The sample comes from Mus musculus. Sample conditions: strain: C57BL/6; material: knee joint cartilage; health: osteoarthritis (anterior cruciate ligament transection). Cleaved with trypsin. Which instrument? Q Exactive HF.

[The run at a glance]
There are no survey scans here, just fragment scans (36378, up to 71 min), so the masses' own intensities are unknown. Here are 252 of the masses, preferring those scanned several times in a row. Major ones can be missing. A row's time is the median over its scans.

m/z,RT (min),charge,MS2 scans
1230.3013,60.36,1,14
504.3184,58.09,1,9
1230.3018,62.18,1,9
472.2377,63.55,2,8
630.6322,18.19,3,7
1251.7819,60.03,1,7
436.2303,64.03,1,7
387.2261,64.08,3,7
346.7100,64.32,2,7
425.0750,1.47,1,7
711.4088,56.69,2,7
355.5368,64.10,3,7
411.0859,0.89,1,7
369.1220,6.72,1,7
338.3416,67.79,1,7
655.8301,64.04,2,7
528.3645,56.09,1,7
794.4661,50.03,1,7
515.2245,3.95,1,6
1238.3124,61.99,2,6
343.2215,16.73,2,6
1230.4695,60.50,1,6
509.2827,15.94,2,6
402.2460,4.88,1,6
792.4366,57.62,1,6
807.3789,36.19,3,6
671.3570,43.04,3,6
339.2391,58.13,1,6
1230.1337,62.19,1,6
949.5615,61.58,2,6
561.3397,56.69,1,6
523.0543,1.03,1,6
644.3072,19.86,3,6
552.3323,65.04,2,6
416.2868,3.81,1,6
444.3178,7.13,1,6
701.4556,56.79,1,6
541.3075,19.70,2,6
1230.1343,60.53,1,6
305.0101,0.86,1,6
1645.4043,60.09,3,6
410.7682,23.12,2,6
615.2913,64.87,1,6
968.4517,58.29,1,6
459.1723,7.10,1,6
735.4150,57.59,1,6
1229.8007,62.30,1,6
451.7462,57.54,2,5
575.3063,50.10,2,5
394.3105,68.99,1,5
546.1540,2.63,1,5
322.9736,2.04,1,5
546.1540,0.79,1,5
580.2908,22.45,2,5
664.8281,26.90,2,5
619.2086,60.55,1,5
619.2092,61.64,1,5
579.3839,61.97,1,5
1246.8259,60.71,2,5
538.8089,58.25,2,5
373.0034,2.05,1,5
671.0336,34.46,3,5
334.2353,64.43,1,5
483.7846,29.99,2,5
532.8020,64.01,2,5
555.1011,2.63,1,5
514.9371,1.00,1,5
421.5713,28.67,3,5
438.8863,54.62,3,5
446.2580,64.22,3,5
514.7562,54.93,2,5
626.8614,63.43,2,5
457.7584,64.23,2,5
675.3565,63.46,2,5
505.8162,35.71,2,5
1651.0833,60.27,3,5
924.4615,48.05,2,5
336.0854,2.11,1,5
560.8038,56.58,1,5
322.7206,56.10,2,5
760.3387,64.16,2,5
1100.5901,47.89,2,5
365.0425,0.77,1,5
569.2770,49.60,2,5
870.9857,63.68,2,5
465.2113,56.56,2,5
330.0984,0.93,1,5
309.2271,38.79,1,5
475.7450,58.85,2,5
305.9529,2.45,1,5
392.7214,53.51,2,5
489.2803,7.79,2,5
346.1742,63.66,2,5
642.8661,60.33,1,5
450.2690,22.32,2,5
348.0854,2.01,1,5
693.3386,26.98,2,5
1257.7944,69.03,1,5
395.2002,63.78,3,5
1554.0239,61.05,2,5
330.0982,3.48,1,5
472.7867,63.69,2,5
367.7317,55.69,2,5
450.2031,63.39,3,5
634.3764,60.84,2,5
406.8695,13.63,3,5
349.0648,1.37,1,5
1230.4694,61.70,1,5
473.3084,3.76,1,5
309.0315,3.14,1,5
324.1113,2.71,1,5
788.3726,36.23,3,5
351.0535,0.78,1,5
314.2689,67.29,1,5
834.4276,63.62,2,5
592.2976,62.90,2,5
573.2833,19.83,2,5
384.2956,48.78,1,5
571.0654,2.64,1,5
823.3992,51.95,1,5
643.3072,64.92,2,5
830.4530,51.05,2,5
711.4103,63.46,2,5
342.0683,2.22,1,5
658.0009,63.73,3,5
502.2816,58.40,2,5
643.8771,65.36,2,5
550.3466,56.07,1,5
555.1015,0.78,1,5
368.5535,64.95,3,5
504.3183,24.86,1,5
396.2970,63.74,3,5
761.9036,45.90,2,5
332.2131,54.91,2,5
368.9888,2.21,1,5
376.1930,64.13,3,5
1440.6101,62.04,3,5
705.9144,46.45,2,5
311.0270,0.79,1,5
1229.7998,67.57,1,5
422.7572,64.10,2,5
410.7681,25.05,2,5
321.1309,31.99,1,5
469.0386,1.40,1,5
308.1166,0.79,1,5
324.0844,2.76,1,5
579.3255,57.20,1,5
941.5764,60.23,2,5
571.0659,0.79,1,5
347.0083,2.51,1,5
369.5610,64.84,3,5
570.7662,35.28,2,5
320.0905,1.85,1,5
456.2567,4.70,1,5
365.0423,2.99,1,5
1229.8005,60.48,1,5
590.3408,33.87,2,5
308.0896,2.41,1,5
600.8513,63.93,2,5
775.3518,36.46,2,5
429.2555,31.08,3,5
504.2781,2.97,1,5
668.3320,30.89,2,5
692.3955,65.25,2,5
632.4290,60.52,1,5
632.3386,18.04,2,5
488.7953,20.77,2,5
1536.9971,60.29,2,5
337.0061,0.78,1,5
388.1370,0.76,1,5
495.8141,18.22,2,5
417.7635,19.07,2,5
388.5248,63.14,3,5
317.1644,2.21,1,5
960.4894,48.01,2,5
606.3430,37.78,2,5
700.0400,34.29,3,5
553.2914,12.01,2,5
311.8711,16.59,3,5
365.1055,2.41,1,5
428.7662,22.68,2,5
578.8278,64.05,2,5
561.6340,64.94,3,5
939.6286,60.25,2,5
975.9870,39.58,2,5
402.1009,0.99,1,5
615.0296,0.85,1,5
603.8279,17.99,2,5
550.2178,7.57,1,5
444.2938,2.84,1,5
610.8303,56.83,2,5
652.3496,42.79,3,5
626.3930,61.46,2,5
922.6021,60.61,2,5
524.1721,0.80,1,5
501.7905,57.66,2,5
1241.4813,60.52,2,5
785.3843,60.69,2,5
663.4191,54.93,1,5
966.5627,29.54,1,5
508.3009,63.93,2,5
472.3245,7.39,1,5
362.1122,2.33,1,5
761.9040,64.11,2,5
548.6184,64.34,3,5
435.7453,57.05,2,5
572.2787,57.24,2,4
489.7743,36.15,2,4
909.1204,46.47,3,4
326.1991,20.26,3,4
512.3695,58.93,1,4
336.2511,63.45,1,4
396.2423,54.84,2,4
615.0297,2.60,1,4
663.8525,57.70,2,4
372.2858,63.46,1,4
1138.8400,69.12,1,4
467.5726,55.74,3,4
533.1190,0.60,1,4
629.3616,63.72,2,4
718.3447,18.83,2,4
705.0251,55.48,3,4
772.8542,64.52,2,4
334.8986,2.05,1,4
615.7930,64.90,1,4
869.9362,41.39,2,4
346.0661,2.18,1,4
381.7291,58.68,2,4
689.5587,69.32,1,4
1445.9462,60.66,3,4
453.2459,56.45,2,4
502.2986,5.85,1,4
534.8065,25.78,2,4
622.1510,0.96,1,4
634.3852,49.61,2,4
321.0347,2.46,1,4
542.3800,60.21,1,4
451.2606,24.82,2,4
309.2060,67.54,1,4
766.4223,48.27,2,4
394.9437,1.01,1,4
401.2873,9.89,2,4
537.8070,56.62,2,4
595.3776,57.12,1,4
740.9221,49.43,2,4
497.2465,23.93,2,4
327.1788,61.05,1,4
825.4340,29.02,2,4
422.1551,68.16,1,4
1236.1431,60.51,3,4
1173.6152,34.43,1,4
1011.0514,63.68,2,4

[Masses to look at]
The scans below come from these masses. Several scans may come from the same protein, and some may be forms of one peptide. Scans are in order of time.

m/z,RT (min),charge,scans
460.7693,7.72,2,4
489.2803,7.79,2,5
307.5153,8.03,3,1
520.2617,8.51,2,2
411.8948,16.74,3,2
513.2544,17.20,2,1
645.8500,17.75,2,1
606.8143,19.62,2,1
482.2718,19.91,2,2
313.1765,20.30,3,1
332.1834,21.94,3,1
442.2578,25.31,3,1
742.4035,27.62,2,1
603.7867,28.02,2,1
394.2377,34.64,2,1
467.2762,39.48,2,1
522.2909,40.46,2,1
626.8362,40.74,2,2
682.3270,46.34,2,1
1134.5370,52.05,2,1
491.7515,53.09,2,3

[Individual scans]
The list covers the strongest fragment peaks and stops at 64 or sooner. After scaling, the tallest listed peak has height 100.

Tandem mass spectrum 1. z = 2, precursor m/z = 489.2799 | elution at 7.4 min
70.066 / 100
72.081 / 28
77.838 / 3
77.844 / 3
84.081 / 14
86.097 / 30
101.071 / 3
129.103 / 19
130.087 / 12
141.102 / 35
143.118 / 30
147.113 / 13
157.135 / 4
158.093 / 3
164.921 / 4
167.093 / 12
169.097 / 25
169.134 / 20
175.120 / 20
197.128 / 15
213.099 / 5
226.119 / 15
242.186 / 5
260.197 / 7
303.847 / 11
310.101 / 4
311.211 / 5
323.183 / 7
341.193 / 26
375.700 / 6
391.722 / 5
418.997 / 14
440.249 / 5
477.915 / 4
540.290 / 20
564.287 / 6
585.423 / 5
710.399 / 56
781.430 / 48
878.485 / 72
Peptide call: VPAGLAQH[Carbamidomethyl]K
Assignment confidence: 90%
Protein: Decorin (Dcn, P28654)
Fragment matches: 70.066: Imm-P; 72.081: Imm-V; 84.081: Imm-K-NH3; 86.097: Imm-L/I; 101.071: Imm-Q; 129.103: y1-H2O; 130.087: y1-NH3; 141.102: internal-PA-CO; 147.113: y1; 169.097: internal-PA; 169.134: a2; 197.128: b2; 226.119: internal-PAG; 323.183: y2-H2O; 341.193: y2; 540.290: y4; 710.399: y6; 781.430: y7; 878.485: y8

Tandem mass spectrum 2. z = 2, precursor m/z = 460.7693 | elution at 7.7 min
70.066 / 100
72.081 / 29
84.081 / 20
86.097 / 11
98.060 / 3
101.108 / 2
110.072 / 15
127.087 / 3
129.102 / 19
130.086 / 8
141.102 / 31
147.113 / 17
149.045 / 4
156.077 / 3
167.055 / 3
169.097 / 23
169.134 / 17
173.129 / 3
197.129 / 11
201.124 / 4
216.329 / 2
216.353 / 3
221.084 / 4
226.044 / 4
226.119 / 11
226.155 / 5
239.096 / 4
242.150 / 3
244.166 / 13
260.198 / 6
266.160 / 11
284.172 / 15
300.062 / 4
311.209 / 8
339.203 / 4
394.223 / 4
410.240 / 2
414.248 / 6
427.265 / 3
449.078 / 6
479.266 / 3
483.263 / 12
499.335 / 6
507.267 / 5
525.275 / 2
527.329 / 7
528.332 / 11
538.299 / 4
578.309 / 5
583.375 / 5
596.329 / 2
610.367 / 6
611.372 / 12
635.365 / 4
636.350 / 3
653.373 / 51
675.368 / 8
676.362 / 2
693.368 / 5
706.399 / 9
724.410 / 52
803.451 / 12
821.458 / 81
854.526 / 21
Compared with scan 1, this peptide measures about 57.02 Da lighter. Recurring here: scan 1's b2 and y1. Shifted by that mass: that scan's y2 to 284.172, y4 to 483.263, y6 to 653.373, y7 to 724.410, y8 to 821.458.
Peptide call: VPAGLAQHK
Assignment confidence: 99%
Protein: Decorin (Dcn, P28654)
Fragment matches: 70.066: Imm-P; 72.081: Imm-V; 84.081: Imm-K-NH3; 86.097: Imm-L/I; 101.108: Imm-K; 110.072: Imm-H; 129.102: y1-H2O; 130.086: y1-NH3; 141.102: internal-PA-CO; 147.113: y1; 169.097: internal-PA; 169.134: a2; 197.129: b2; 226.119: internal-PAG; 242.150: internal-AGL; 266.160: y2-H2O; 284.172: y2; 339.203: internal-PAGL; 394.223: y3-H2O; 410.240: internal-PAGLA; 483.263: y4; 538.299: internal-PAGLAQ; 636.350: y6-NH3; 653.373: y6; 724.410: y7; 821.458: y8

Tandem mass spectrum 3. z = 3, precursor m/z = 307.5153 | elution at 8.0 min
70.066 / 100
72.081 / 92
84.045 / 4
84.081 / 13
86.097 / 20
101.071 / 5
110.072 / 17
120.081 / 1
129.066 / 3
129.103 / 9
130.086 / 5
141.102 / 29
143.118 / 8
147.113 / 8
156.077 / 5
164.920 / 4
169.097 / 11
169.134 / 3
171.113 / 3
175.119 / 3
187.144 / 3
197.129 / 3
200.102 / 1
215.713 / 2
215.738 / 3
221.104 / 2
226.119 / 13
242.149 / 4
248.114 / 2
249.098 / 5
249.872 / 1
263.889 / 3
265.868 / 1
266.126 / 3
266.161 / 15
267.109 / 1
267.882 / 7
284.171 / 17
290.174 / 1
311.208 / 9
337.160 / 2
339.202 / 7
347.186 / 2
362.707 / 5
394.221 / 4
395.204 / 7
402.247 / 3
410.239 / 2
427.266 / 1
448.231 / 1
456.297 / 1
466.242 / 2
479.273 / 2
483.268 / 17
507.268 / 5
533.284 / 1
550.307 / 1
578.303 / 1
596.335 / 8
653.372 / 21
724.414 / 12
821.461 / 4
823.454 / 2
The same neutral mass as scan 2, in a different charge state and at about the same time. The peaks in common include that scan's b2, y1, y2, y4, y6, y7 and y8.
Peptide call: VPAGLAQHK
Assignment confidence: 99%
Protein: Decorin (Dcn, P28654)
Fragment matches: 70.066: Imm-P; 72.081: Imm-V; 84.045: Imm-Q-NH3; 84.081: Imm-K-NH3; 86.097: Imm-L/I; 101.071: Imm-Q; 110.072: Imm-H; 129.066: internal-AG; 129.103: y1-H2O; 130.086: y1-NH3; 141.102: internal-PA-CO; 143.118: internal-GL-CO; 147.113: y1; 169.097: internal-PA; 169.134: a2; 171.113: internal-GL; 197.129: b2; 200.102: internal-AQ; 226.119: internal-PAG; 242.149: internal-AGL; 266.126: internal-QH; 266.161: y2-H2O; 284.171: y2; 337.160: internal-AQH; 339.202: internal-PAGL; 362.707: y7++; 394.221: y3-H2O; 395.204: y3-NH3; 410.239: internal-PAGLA; 466.242: y4-NH3; 483.268: y4; 653.372: y6; 724.414: y7; 821.461: y8

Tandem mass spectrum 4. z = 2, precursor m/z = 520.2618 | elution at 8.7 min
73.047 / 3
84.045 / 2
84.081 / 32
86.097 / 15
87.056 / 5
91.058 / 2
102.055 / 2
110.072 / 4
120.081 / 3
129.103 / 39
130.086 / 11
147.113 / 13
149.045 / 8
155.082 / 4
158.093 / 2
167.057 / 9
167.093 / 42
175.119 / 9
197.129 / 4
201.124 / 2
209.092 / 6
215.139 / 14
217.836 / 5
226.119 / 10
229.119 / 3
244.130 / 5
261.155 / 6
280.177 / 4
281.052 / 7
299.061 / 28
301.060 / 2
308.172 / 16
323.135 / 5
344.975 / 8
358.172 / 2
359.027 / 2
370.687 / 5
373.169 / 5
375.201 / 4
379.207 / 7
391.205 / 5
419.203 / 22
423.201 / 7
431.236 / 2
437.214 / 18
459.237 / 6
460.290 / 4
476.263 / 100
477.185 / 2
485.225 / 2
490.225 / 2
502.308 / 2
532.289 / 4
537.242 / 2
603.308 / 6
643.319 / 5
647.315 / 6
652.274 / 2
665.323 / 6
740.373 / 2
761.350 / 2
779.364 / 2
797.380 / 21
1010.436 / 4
Peptide call: no peptide assigned

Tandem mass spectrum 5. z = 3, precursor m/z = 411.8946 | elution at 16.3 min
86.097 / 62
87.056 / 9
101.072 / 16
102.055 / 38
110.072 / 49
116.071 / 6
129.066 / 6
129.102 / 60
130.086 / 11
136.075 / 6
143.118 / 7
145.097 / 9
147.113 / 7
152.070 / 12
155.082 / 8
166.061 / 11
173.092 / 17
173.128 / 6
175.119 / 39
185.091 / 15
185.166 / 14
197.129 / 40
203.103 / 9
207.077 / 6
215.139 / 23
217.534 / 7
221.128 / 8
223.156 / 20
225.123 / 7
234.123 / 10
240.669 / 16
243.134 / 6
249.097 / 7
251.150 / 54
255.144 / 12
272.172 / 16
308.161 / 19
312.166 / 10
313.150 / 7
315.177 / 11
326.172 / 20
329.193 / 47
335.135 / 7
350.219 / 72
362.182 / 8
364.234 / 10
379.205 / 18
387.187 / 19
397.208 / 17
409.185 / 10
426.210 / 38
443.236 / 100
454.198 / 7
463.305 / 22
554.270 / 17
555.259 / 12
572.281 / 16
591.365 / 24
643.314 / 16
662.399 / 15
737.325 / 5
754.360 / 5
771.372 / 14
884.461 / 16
Peptide call: VIHIQAENGPR
Assignment confidence: 99%
Protein: Hyaluronan and proteoglycan link protein 1 (Hapln1, Q9QUP5)
Fragment matches: 86.097: Imm-L/I; 87.056: Imm-N; 101.072: Imm-Q; 102.055: Imm-E; 110.072: Imm-H; 155.082: internal-GP; 175.119: y1; 185.166: a2; 223.156: internal-IH-CO; 251.150: internal-IH; 255.144: y2-NH3; 272.172: y2; 312.166: y3-NH3; 329.193: y3; 350.219: b3; 364.234: internal-IHI; 426.210: y4-NH3; 443.236: y4; 463.305: b4; 554.270: y5-H2O; 555.259: y5-NH3; 572.281: y5; 591.365: b5; 643.314: y6; 662.399: b6; 771.372: y7; 884.461: y8

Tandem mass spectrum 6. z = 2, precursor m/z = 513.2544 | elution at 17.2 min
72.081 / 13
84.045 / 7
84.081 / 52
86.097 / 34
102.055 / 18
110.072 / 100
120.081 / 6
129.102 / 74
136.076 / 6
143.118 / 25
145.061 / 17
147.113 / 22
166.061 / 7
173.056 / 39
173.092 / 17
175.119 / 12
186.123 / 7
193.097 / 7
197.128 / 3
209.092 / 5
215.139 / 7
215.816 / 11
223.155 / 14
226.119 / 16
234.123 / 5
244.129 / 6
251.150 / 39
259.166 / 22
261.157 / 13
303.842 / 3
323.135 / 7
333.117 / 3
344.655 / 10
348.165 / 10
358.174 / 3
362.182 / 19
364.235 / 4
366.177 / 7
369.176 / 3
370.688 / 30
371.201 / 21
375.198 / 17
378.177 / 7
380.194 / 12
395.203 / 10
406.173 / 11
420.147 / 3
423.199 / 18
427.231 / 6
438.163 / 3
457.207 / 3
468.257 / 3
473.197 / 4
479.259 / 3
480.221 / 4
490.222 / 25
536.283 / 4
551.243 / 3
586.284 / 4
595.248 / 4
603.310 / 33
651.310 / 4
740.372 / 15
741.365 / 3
Peptide call: [Carbamyl]-ELHLDNNK
Assignment confidence: 90%
Protein: Decorin (Dcn, P28654) (or a close relative)
Fragment matches: 84.045: Imm-E-H2O; 84.081: Imm-K-NH3; 86.097: Imm-L/I; 102.055: Imm-E; 110.072: Imm-H; 129.102: y1-H2O; 145.061: a1; 147.113: y1; 173.056: b1; 223.155: internal-LH-CO; 244.129: y2-NH3; 251.150: internal-LH; 261.157: y2; 358.174: y3-NH3; 364.235: internal-LHL; 366.177: internal-HLD; 370.688: y6++; 375.198: y3; 395.203: a3; 423.199: b3; 427.231: y7++; 457.207: internal-LDNN; 473.197: y4-NH3; 479.259: internal-LHLD; 480.221: internal-HLDN; 490.222: y4; 536.283: b4; 586.284: y5-NH3; 603.310: y5; 651.310: b5; 740.372: y6

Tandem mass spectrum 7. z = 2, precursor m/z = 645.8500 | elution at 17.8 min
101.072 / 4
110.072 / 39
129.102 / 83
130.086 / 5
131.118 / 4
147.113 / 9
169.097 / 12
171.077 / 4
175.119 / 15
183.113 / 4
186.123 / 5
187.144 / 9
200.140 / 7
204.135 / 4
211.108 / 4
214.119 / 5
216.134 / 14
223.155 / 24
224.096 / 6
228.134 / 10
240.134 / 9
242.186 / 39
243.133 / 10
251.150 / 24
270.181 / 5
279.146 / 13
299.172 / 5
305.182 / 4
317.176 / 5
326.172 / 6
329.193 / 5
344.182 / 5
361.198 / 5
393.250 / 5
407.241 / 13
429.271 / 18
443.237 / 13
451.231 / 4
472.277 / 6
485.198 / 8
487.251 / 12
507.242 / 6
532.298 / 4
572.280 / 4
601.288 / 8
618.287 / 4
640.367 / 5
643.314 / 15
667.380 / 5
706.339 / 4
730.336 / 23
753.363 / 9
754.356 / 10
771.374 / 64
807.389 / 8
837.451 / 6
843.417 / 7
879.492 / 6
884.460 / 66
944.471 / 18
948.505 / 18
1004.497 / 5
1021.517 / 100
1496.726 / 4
Compared with scan 5, this peptide measures about 57.02 Da heavier. Shared peaks include that scan's y1, y3, y4, y5, y6, y7 and y8. Moved by the same mass: scan 5's b3 to 407.241.
Peptide call: [Carbamidomethyl]-VIHIQAENGPR
Assignment confidence: 65%
Protein: Hyaluronan and proteoglycan link protein 1 (Hapln1, Q9QUP5), if the peptide is right
Fragment matches: 101.072: Imm-Q; 110.072: Imm-H; 129.102: a1; 175.119: y1; 223.155: internal-IH-CO; 242.186: a2; 251.150: internal-IH; 270.181: b2; 329.193: y3; 407.241: b3; 443.237: y4; 572.280: y5; 643.314: y6; 753.363: y7-H2O; 771.374: y7; 884.460: y8; 1004.497: y9-NH3; 1021.517: y9

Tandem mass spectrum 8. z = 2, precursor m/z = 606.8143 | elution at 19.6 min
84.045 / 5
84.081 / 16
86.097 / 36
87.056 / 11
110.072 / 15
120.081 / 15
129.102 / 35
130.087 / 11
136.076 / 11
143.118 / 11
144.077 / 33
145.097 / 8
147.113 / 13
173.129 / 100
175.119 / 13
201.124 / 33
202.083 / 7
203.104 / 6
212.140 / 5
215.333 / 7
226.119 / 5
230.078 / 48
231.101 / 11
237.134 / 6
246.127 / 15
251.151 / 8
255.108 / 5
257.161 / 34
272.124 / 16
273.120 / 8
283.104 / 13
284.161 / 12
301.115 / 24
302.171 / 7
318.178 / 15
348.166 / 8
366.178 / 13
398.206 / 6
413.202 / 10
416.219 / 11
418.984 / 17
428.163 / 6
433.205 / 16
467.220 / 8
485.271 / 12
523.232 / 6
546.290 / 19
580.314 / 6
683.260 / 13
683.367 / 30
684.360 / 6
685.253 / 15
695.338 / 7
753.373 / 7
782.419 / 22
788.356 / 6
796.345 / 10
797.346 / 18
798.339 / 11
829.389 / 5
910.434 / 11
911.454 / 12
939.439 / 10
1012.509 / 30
Peptide call: SLTEVHLDGNK
Assignment confidence: 99%
Protein: Decorin (Dcn, P28654)
Fragment matches: 84.045: Imm-E-H2O; 84.081: Imm-K-NH3; 86.097: Imm-L/I; 87.056: Imm-N; 110.072: Imm-H; 129.102: y1-H2O; 130.087: y1-NH3; 147.113: y1; 173.129: a2; 201.124: b2; 284.161: b3-H2O; 302.171: b3; 318.178: y3; 348.166: internal-EVH-H2O; 366.178: internal-EVH; 413.202: b4-H2O; 433.205: y4; 546.290: y5; 782.419: y7; 911.454: y8; 1012.509: y9

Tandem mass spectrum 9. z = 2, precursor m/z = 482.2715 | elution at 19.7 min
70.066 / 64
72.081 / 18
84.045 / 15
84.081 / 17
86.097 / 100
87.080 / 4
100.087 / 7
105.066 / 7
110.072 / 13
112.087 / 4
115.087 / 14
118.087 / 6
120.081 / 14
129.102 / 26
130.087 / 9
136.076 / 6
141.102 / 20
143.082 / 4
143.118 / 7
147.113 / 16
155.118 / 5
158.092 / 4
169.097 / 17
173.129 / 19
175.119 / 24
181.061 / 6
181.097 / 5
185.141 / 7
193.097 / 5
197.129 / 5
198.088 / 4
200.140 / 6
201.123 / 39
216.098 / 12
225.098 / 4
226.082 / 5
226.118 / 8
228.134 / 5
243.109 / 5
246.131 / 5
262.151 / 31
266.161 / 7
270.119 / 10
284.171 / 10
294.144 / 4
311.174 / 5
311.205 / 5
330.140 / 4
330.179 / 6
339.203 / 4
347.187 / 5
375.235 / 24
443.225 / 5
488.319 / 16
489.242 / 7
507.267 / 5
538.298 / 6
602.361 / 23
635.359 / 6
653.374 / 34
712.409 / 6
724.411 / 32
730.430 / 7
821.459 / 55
Against scan 3, this peptide measures about 43.00 Da heavier. The peaks in common include that scan's y1, y2, y6, y7 and y8.
Peptide call: [Carbamyl]-VPAGLAQHK
Assignment confidence: 90%
Protein: Decorin (Dcn, P28654)
Fragment matches: 70.066: Imm-P; 72.081: Imm-V; 84.045: Imm-Q-NH3; 84.081: Imm-K-NH3; 86.097: Imm-L/I; 110.072: Imm-H; 115.087: a1; 129.102: y1-H2O; 130.087: y1-NH3; 141.102: internal-PA-CO; 143.082: b1; 147.113: y1; 169.097: internal-PA; 226.118: internal-PAG; 266.161: y2-H2O; 284.171: y2; 311.174: b3; 339.203: internal-PAGL; 538.298: internal-PAGLAQ; 653.374: y6; 724.411: y7; 821.459: y8

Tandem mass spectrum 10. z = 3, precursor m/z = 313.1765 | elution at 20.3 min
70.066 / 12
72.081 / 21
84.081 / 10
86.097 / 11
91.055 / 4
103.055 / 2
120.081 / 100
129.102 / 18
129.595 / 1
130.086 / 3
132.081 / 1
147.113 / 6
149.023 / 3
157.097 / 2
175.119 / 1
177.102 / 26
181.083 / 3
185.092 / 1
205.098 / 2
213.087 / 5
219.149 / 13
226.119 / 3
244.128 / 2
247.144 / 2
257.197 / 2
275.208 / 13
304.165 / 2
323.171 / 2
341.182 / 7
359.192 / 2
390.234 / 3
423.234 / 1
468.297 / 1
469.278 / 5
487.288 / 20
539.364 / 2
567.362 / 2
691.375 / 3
Peptide call: FVGFPDKK
Assignment confidence: 99%
Protein: Hyaluronan and proteoglycan link protein 1 (Hapln1, Q9QUP5)
Fragment matches: 70.066: Imm-P; 72.081: Imm-V; 84.081: Imm-K-NH3; 120.081: Imm-F; 129.102: y1-H2O; 129.595: y2-NH3++; 130.086: y1-NH3; 147.113: y1; 157.097: internal-VG; 177.102: internal-GF-CO; 185.092: internal-PD-CO; 205.098: internal-GF; 213.087: internal-PD; 219.149: a2; 244.128: internal-DK; 247.144: b2; 257.197: y2-H2O; 275.208: y2; 304.165: b3; 341.182: internal-PDK; 390.234: y3; 469.278: y4-H2O; 487.288: y4; 691.375: y6

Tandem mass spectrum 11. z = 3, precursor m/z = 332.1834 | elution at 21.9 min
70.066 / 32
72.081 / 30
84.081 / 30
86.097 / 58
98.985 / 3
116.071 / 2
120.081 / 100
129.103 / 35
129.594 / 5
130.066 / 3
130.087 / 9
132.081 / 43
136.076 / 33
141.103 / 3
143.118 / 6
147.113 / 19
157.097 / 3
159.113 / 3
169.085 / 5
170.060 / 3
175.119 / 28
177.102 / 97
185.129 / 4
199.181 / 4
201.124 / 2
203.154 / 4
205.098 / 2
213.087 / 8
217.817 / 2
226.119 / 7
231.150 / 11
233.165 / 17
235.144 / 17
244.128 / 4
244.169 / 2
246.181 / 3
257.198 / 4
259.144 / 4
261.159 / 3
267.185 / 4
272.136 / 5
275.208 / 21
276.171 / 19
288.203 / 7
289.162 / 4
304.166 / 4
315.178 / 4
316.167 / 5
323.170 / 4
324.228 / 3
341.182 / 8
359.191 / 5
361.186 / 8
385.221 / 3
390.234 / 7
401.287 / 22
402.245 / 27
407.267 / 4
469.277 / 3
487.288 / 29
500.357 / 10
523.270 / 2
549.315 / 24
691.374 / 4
Relative to scan 10, the neutral mass is about 57.02 Da heavier. Recurring here: that scan's y1, y2, y3, y4 and y6. Shifted by that mass: scan 10's b2 to 304.166, b3 to 361.186.
Peptide call: [Carbamidomethyl]-FVGFPDKK
Assignment confidence: 90%
Protein: Hyaluronan and proteoglycan link protein 1 (Hapln1, Q9QUP5)
Fragment matches: 70.066: Imm-P; 72.081: Imm-V; 84.081: Imm-K-NH3; 120.081: Imm-F; 129.103: y1-H2O; 129.594: y2-NH3++; 130.087: y1-NH3; 147.113: y1; 157.097: internal-VG; 177.102: a1; 205.098: b1; 213.087: internal-PD; 235.144: y4-H2O++; 244.128: internal-DK; 257.198: y2-H2O; 275.208: y2; 276.171: a2; 304.166: b2; 341.182: internal-PDK; 361.186: b3; 390.234: y3; 469.277: y4-H2O; 487.288: y4; 691.374: y6

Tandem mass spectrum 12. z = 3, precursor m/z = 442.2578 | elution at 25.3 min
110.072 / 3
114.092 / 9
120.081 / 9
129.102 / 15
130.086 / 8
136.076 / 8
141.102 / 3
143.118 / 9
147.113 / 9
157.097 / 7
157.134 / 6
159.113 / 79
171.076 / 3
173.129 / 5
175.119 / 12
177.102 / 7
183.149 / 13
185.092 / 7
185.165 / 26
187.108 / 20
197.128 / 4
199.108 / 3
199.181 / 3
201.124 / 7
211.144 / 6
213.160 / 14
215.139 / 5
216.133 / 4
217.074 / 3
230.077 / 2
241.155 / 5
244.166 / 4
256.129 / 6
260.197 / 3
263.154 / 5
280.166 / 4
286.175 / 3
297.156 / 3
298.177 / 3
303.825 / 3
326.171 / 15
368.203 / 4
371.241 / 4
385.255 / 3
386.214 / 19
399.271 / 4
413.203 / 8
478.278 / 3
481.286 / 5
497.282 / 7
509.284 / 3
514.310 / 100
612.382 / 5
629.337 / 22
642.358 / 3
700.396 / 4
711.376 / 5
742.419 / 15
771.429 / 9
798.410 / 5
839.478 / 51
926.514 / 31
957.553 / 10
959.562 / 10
Peptide call: SVVISPLDPNRK
Assignment confidence: 99%
Protein: Tenascin XB (Tnxb, A0A5F8MPH8)
Fragment matches: 129.102: y1-H2O; 130.086: y1-NH3; 147.113: y1; 157.097: internal-SP-CO; 159.113: a2; 173.129: internal-IS-CO; 183.149: internal-PL-CO; 185.092: internal-SP; 185.165: internal-VI-CO; 187.108: b2; 201.124: internal-IS; 211.144: internal-PL; 213.160: internal-VI; 280.166: internal-ISP-H2O; 286.175: b3; 298.177: internal-ISP; 326.171: internal-PLD; 368.203: internal-PNR; 413.203: internal-SPLD; 497.282: y4-NH3; 514.310: y4; 629.337: y5; 742.419: y6; 839.478: y7; 926.514: y8

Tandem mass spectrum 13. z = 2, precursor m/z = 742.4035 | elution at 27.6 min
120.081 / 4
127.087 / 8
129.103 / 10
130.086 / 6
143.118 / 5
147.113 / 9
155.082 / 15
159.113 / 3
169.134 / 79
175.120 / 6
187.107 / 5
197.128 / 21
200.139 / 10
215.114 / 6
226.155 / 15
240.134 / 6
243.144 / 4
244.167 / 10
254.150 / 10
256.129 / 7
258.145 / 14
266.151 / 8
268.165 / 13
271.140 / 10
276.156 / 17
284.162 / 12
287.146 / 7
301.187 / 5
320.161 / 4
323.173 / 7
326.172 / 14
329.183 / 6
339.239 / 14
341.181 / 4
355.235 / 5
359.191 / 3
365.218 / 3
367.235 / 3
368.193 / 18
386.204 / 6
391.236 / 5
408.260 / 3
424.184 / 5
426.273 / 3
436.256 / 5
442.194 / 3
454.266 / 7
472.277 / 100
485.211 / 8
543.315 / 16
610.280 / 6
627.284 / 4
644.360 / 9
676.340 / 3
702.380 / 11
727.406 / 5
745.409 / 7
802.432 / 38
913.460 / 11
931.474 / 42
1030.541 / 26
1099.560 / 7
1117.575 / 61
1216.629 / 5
Peptide call: LGPVSVEGTTAPVEK
Assignment confidence: 99%
Protein: Tenascin XB (Tnxb, A0A5F8MPH8)
Fragment matches: 127.087: internal-GP-CO; 129.103: y1-H2O; 130.086: y1-NH3; 143.118: a2; 147.113: y1; 155.082: internal-GP; 159.113: internal-VS-CO; 169.134: internal-PV-CO; 187.107: internal-VS; 197.128: internal-PV; 254.150: internal-GPV; 258.145: y2-H2O; 266.151: internal-PVS-H2O; 268.165: b3; 276.156: y2; 284.162: internal-PVS; 326.172: internal-PVE; 339.239: a4; 341.181: internal-GPVS; 367.235: b4; 426.273: a5; 436.256: b5-H2O; 454.266: b5; 472.277: y4; 543.315: y5; 644.360: y6; 727.406: y7-H2O; 745.409: y7; 802.432: y8; 913.460: y9-H2O; 931.474: y9; 1030.541: y10; 1099.560: y11-H2O; 1117.575: y11

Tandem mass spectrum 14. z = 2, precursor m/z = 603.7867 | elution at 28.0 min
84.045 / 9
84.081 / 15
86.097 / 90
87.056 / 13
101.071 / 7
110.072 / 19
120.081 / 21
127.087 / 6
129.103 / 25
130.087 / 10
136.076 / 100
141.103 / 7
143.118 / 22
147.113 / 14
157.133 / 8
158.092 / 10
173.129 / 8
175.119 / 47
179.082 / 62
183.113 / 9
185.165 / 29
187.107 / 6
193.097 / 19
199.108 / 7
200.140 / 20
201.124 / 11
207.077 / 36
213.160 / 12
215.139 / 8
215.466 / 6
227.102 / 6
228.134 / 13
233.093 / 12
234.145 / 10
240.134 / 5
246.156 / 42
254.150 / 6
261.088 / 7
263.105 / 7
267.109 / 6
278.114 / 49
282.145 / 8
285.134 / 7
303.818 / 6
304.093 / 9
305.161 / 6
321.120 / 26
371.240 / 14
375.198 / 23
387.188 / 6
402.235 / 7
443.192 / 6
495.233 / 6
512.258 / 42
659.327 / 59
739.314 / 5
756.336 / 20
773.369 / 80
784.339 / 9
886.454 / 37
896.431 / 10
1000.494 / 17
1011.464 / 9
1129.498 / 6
Peptide call: [Carbamyl]-YNLNFHEAR
Assignment confidence: 90%
Protein: Hyaluronan and proteoglycan link protein 1 (Hapln1, Q9QUP5)
Fragment matches: 84.045: Imm-E-H2O; 86.097: Imm-L/I; 87.056: Imm-N; 110.072: Imm-H; 120.081: Imm-F; 136.076: Imm-Y; 158.092: y1-NH3; 175.119: y1; 179.082: a1; 200.140: internal-NL-CO; 207.077: b1; 228.134: internal-NL; 246.156: y2; 267.109: internal-HE; 285.134: internal-FH; 304.093: b2-NH3; 321.120: b2; 375.198: y3; 387.188: y6++; 495.233: y4-NH3; 512.258: y4; 659.327: y5; 756.336: y6-NH3; 773.369: y6; 886.454: y7; 1000.494: y8

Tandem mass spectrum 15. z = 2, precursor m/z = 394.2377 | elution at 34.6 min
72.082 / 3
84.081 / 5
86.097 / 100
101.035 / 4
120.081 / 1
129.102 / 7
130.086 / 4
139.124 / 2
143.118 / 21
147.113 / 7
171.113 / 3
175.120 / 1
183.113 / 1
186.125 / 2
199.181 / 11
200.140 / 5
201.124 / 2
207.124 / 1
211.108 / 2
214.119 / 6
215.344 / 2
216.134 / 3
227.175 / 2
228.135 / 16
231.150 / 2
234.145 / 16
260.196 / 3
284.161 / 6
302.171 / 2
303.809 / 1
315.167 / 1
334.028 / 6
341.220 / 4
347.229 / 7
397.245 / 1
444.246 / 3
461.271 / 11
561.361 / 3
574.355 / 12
Peptide call: [Carbamyl]-GLINLSK
Assignment confidence: 85%
Protein: Decorin (Dcn, P28654)
Fragment matches: 84.081: Imm-K-NH3; 86.097: Imm-L/I; 101.035: b1; 129.102: y1-H2O; 130.086: y1-NH3; 147.113: y1; 183.113: internal-LS-H2O; 186.125: a2; 199.181: internal-LI-CO; 200.140: internal-IN-CO; 201.124: internal-LS; 214.119: b2; 216.134: y2-H2O; 227.175: internal-LI; 228.135: internal-IN; 234.145: y2; 315.167: internal-NLS; 341.220: internal-LIN; 347.229: y3; 444.246: y4-NH3; 461.271: y4; 574.355: y5

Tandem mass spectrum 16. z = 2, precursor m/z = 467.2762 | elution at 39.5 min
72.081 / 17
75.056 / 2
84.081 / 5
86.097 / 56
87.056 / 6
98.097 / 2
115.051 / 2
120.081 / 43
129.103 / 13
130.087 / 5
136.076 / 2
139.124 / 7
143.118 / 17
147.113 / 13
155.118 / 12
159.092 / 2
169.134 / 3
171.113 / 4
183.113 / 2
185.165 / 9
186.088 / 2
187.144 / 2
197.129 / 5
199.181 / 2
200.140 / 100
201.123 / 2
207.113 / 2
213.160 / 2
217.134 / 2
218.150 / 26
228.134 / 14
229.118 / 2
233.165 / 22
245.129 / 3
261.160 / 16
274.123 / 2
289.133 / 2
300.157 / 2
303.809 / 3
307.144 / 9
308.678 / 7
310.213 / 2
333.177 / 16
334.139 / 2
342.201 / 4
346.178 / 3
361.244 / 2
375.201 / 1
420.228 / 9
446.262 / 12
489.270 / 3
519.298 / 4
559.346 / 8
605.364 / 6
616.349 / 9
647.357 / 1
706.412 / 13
Peptide call: [Carbamidomethyl]-GLFIIDAK
Assignment confidence: 85%
Protein: Peroxiredoxin-2 (Prdx2, Q61171)
Fragment matches: 84.081: Imm-K-NH3; 86.097: Imm-L/I; 87.056: a1; 115.051: b1; 120.081: Imm-F; 129.103: y1-H2O; 130.087: y1-NH3; 147.113: y1; 200.140: a2; 201.123: y2-NH3; 218.150: y2; 228.134: b2; 229.118: internal-ID; 233.165: internal-LF-CO; 261.160: internal-LF; 300.157: internal-IDA; 333.177: y3; 342.201: internal-IID; 375.201: b3; 446.262: y4; 489.270: internal-FIID; 559.346: y5; 706.412: y6

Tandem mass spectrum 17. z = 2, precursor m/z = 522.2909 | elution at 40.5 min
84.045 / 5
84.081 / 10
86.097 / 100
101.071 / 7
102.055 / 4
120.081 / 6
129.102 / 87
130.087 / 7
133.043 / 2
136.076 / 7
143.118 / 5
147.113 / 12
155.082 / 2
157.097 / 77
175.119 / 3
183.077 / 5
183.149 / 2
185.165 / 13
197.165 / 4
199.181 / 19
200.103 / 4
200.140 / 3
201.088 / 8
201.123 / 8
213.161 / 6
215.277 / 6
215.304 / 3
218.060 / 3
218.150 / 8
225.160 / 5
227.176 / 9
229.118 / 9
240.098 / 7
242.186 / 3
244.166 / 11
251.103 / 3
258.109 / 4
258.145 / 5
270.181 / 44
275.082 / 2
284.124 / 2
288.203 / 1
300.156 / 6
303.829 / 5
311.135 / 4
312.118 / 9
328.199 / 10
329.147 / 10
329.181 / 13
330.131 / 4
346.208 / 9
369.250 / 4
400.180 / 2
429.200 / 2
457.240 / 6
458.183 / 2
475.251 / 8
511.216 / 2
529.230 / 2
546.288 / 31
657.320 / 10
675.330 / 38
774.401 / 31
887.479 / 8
Peptide call: [Carbamyl]-LLVEAEQAK
Assignment confidence: 90%
Protein: Hyaluronan and proteoglycan link protein 1 (Hapln1, Q9QUP5)
Fragment matches: 84.045: Imm-E-H2O; 84.081: Imm-K-NH3; 86.097: Imm-L/I; 101.071: Imm-Q; 102.055: Imm-E; 129.102: a1; 130.087: y1-NH3; 147.113: y1; 157.097: b1; 183.077: internal-EA-H2O; 185.165: internal-LV-CO; 200.103: internal-QA; 200.140: y2-H2O; 201.088: internal-EA; 201.123: y2-NH3; 213.161: internal-LV; 218.150: y2; 229.118: internal-VE; 240.098: internal-EQ-H2O; 242.186: a2; 258.109: internal-EQ; 270.181: b2; 300.156: internal-VEA; 311.135: internal-AEQ-H2O; 312.118: internal-EAE-H2O; 328.199: y3-H2O; 329.147: internal-AEQ; 329.181: y3-NH3; 330.131: internal-EAE; 346.208: y3; 369.250: b3; 400.180: internal-AEQA; 429.200: internal-VEAE; 457.240: y4-H2O; 475.251: y4; 546.288: y5; 657.320: y6-H2O; 675.330: y6; 774.401: y7; 887.479: y8

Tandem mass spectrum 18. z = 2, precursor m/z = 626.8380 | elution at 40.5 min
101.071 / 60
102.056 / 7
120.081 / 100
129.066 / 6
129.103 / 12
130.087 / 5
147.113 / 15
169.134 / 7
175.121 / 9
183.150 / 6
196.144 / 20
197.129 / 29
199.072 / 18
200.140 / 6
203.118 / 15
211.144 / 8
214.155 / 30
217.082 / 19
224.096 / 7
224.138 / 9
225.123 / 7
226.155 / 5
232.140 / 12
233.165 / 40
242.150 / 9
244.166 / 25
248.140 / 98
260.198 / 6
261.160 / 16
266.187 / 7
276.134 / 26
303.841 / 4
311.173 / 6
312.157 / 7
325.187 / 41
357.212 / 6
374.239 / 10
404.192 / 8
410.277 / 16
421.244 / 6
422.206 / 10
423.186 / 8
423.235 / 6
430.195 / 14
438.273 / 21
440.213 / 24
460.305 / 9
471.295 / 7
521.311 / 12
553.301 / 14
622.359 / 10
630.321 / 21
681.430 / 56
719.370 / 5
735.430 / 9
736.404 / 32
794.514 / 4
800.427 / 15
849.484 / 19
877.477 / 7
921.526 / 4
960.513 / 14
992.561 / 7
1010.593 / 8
Peptide call: [Carbamidomethyl]-AFQINTFNLK
Assignment confidence: 85%
Protein: Lysosome-associated membrane glycoprotein 2 (Lamp2, P17047)
Fragment matches: 101.071: a1; 120.081: Imm-F; 129.066: b1; 129.103: y1-H2O; 130.087: y1-NH3; 147.113: y1; 214.155: internal-QI-CO; 242.150: internal-QI; 248.140: a2; 260.198: y2; 276.134: b2; 357.212: y3-NH3; 374.239: y3; 404.192: b3; 521.311: y4; 622.359: y5; 719.370: y6-NH3; 736.404: y6; 849.484: y7; 960.513: y8-NH3

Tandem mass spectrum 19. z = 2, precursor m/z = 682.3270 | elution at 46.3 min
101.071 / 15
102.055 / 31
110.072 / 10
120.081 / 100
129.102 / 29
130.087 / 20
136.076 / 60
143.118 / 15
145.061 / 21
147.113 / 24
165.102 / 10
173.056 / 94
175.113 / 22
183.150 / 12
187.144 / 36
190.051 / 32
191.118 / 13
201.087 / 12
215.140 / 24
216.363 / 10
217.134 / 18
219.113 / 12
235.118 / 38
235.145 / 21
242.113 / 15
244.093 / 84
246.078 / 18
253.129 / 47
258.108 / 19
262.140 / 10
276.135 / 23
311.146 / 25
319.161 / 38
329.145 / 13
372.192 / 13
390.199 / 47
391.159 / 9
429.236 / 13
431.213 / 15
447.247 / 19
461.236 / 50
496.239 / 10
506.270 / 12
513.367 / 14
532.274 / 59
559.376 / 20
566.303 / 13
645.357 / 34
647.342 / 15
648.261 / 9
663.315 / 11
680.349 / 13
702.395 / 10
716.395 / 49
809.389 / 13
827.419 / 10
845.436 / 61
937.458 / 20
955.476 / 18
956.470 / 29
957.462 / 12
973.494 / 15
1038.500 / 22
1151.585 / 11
Peptide call: [Carbamyl]-EAFQEALAAAGDK
Assignment confidence: 90%
Protein: Thioredoxin (Txn, P10639)
Fragment matches: 101.071: Imm-Q; 102.055: Imm-E; 120.081: Imm-F; 129.102: y1-H2O; 130.087: y1-NH3; 145.061: a1; 147.113: y1; 173.056: b1; 191.118: internal-AF-CO; 201.087: internal-EA; 219.113: internal-AF; 244.093: b2; 258.108: internal-QE; 262.140: y2; 276.135: internal-FQ; 319.161: y3; 329.145: internal-QEA; 372.192: y4-H2O; 390.199: y4; 391.159: b3; 461.236: y5; 532.274: y6; 645.357: y7; 648.261: b5; 716.395: y8; 827.419: y9-H2O; 845.436: y9; 956.470: y10-NH3; 973.494: y10

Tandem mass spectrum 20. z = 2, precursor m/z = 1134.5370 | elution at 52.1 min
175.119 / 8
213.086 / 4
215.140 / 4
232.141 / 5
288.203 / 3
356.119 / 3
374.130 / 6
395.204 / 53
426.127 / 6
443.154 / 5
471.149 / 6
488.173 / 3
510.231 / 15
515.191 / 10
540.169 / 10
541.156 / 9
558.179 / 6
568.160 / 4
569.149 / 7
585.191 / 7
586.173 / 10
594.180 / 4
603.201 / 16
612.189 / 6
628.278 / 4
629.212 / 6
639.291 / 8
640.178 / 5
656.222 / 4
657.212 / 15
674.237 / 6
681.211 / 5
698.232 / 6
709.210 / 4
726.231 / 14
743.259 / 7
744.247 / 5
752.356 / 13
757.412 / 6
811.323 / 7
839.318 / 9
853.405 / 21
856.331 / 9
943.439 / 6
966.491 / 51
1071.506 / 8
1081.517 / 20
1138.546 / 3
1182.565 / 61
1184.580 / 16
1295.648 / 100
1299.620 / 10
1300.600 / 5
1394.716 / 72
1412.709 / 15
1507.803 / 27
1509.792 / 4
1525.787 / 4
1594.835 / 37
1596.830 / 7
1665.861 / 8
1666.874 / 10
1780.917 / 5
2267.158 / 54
Peptide call: GGSD[Carbamidomethyl]NDASLVITDLTLEDYGR
Assignment confidence: 20%
Could also be: [Carbamidomethyl]-GGSDNDASLVITDLTLEDYGR (prob. 10%)
Protein: Hyaluronan and proteoglycan link protein 1 (Hapln1, Q9QUP5), if the peptide is right
Fragment matches, taking the likeliest candidate: 175.119: y1; 215.140: internal-IT; 232.141: y2; 356.119: b4-H2O; 374.130: b4; 395.204: y3; 471.149: b5-NH3; 488.173: b5; 510.231: y4; 585.191: b6-H2O; 586.173: b6-NH3; 603.201: b6; 656.222: b7-H2O; 657.212: b7-NH3; 674.237: b7; 743.259: b8-H2O; 744.247: b8-NH3; 752.356: y6; 853.405: y7; 966.491: y8; 1081.517: y9; 1182.565: y10; 1295.648: y11; 1394.716: y12; 1507.803: y13; 1594.835: y14; 1665.861: y15; 1666.874: y15 13C

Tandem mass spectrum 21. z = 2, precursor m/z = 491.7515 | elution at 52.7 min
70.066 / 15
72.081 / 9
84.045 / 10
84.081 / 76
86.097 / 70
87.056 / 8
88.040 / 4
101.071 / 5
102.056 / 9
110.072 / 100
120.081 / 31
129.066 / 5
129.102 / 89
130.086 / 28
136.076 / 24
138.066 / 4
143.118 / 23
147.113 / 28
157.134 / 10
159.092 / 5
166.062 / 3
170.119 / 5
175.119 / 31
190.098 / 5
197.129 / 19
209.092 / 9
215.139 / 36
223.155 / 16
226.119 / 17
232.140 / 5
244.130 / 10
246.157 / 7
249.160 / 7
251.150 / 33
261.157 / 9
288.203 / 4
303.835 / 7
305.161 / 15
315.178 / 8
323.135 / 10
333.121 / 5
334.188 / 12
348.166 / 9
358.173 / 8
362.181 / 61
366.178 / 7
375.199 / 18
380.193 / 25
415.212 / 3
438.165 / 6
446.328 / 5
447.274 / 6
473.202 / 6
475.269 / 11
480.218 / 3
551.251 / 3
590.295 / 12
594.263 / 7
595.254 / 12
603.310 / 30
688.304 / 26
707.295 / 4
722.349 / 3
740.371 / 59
Compared with scan 6, this peptide measures about 43.01 Da lighter. Recurring here: that scan's y1, y2, y3, y5 and y6. Shifted by that mass: scan 6's b3 to 380.193.
Peptide call: ELHLDNNK
Assignment confidence: 98%
Protein: Decorin (Dcn, P28654) (or a close relative)
Fragment matches: 84.045: Imm-E-H2O; 84.081: Imm-K-NH3; 86.097: Imm-L/I; 87.056: Imm-N; 88.040: Imm-D; 102.056: a1; 110.072: Imm-H; 129.102: y1-H2O; 130.086: y1-NH3; 147.113: y1; 215.139: a2; 223.155: internal-LH-CO; 244.130: y2-NH3; 251.150: internal-LH; 261.157: y2; 358.173: y3-NH3; 362.181: b3-H2O; 366.178: internal-HLD; 375.199: y3; 380.193: b3; 473.202: y4-NH3; 475.269: b4-H2O; 480.218: internal-HLDN; 590.295: b5-H2O; 603.310: y5; 722.349: b6; 740.371: y6

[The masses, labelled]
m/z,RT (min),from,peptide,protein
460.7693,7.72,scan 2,VPAGLAQHK,Dcn
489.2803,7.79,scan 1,VPAGLAQH[Carbamidomethyl]K,Dcn
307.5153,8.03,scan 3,VPAGLAQHK,Dcn
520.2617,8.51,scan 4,not assigned,-
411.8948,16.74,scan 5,VIHIQAENGPR,Hapln1
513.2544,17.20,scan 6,[Carbamyl]-ELHLDNNK,Dcn (or a close relative)
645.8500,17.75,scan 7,[Carbamidomethyl]-VIHIQAENGPR (uncertain),"Hapln1, if the peptide is right"
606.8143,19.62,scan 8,SLTEVHLDGNK,Dcn
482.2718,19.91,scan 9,[Carbamyl]-VPAGLAQHK,Dcn
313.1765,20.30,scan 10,FVGFPDKK,Hapln1
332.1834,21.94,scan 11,[Carbamidomethyl]-FVGFPDKK,Hapln1
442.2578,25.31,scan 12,SVVISPLDPNRK,Tnxb
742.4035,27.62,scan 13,LGPVSVEGTTAPVEK,Tnxb
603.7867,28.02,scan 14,[Carbamyl]-YNLNFHEAR,Hapln1
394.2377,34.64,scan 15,[Carbamyl]-GLINLSK,Dcn
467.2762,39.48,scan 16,[Carbamidomethyl]-GLFIIDAK,Prdx2
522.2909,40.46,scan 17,[Carbamyl]-LLVEAEQAK,Hapln1
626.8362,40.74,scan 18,[Carbamidomethyl]-AFQINTFNLK,Lamp2
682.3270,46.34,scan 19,[Carbamyl]-EAFQEALAAAGDK,Txn
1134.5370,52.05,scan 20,GGSD[Carbamidomethyl]NDASLVITDLTLEDYGR (only a guess),"Hapln1, if the peptide is right"
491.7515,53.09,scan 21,ELHLDNNK,Dcn (or a close relative)

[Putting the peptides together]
- Scans 1, 2, 3, 6, 8, 9, 15 and 21: 4 peptides of Decorin (Dcn, P28654). These scans cover residues 217-227, 238-244, 268-275 and 279-287 of its 354 residues. 1 of the peptides could also come from a close relative.
- Scans 5, 10, 11, 14 and 17: 4 peptides of Hyaluronan and proteoglycan link protein 1 (Hapln1, Q9QUP5). These scans cover residues 31-50, 172-180 and 336-343 of its 356 residues. Scans 7 and 20 may belong here too.
- Scans 12 and 13: 2 peptides of Tenascin XB (Tnxb, A0A5F8MPH8). These scans cover residues 1439-1450 and 3548-3562 of its 4356 residues.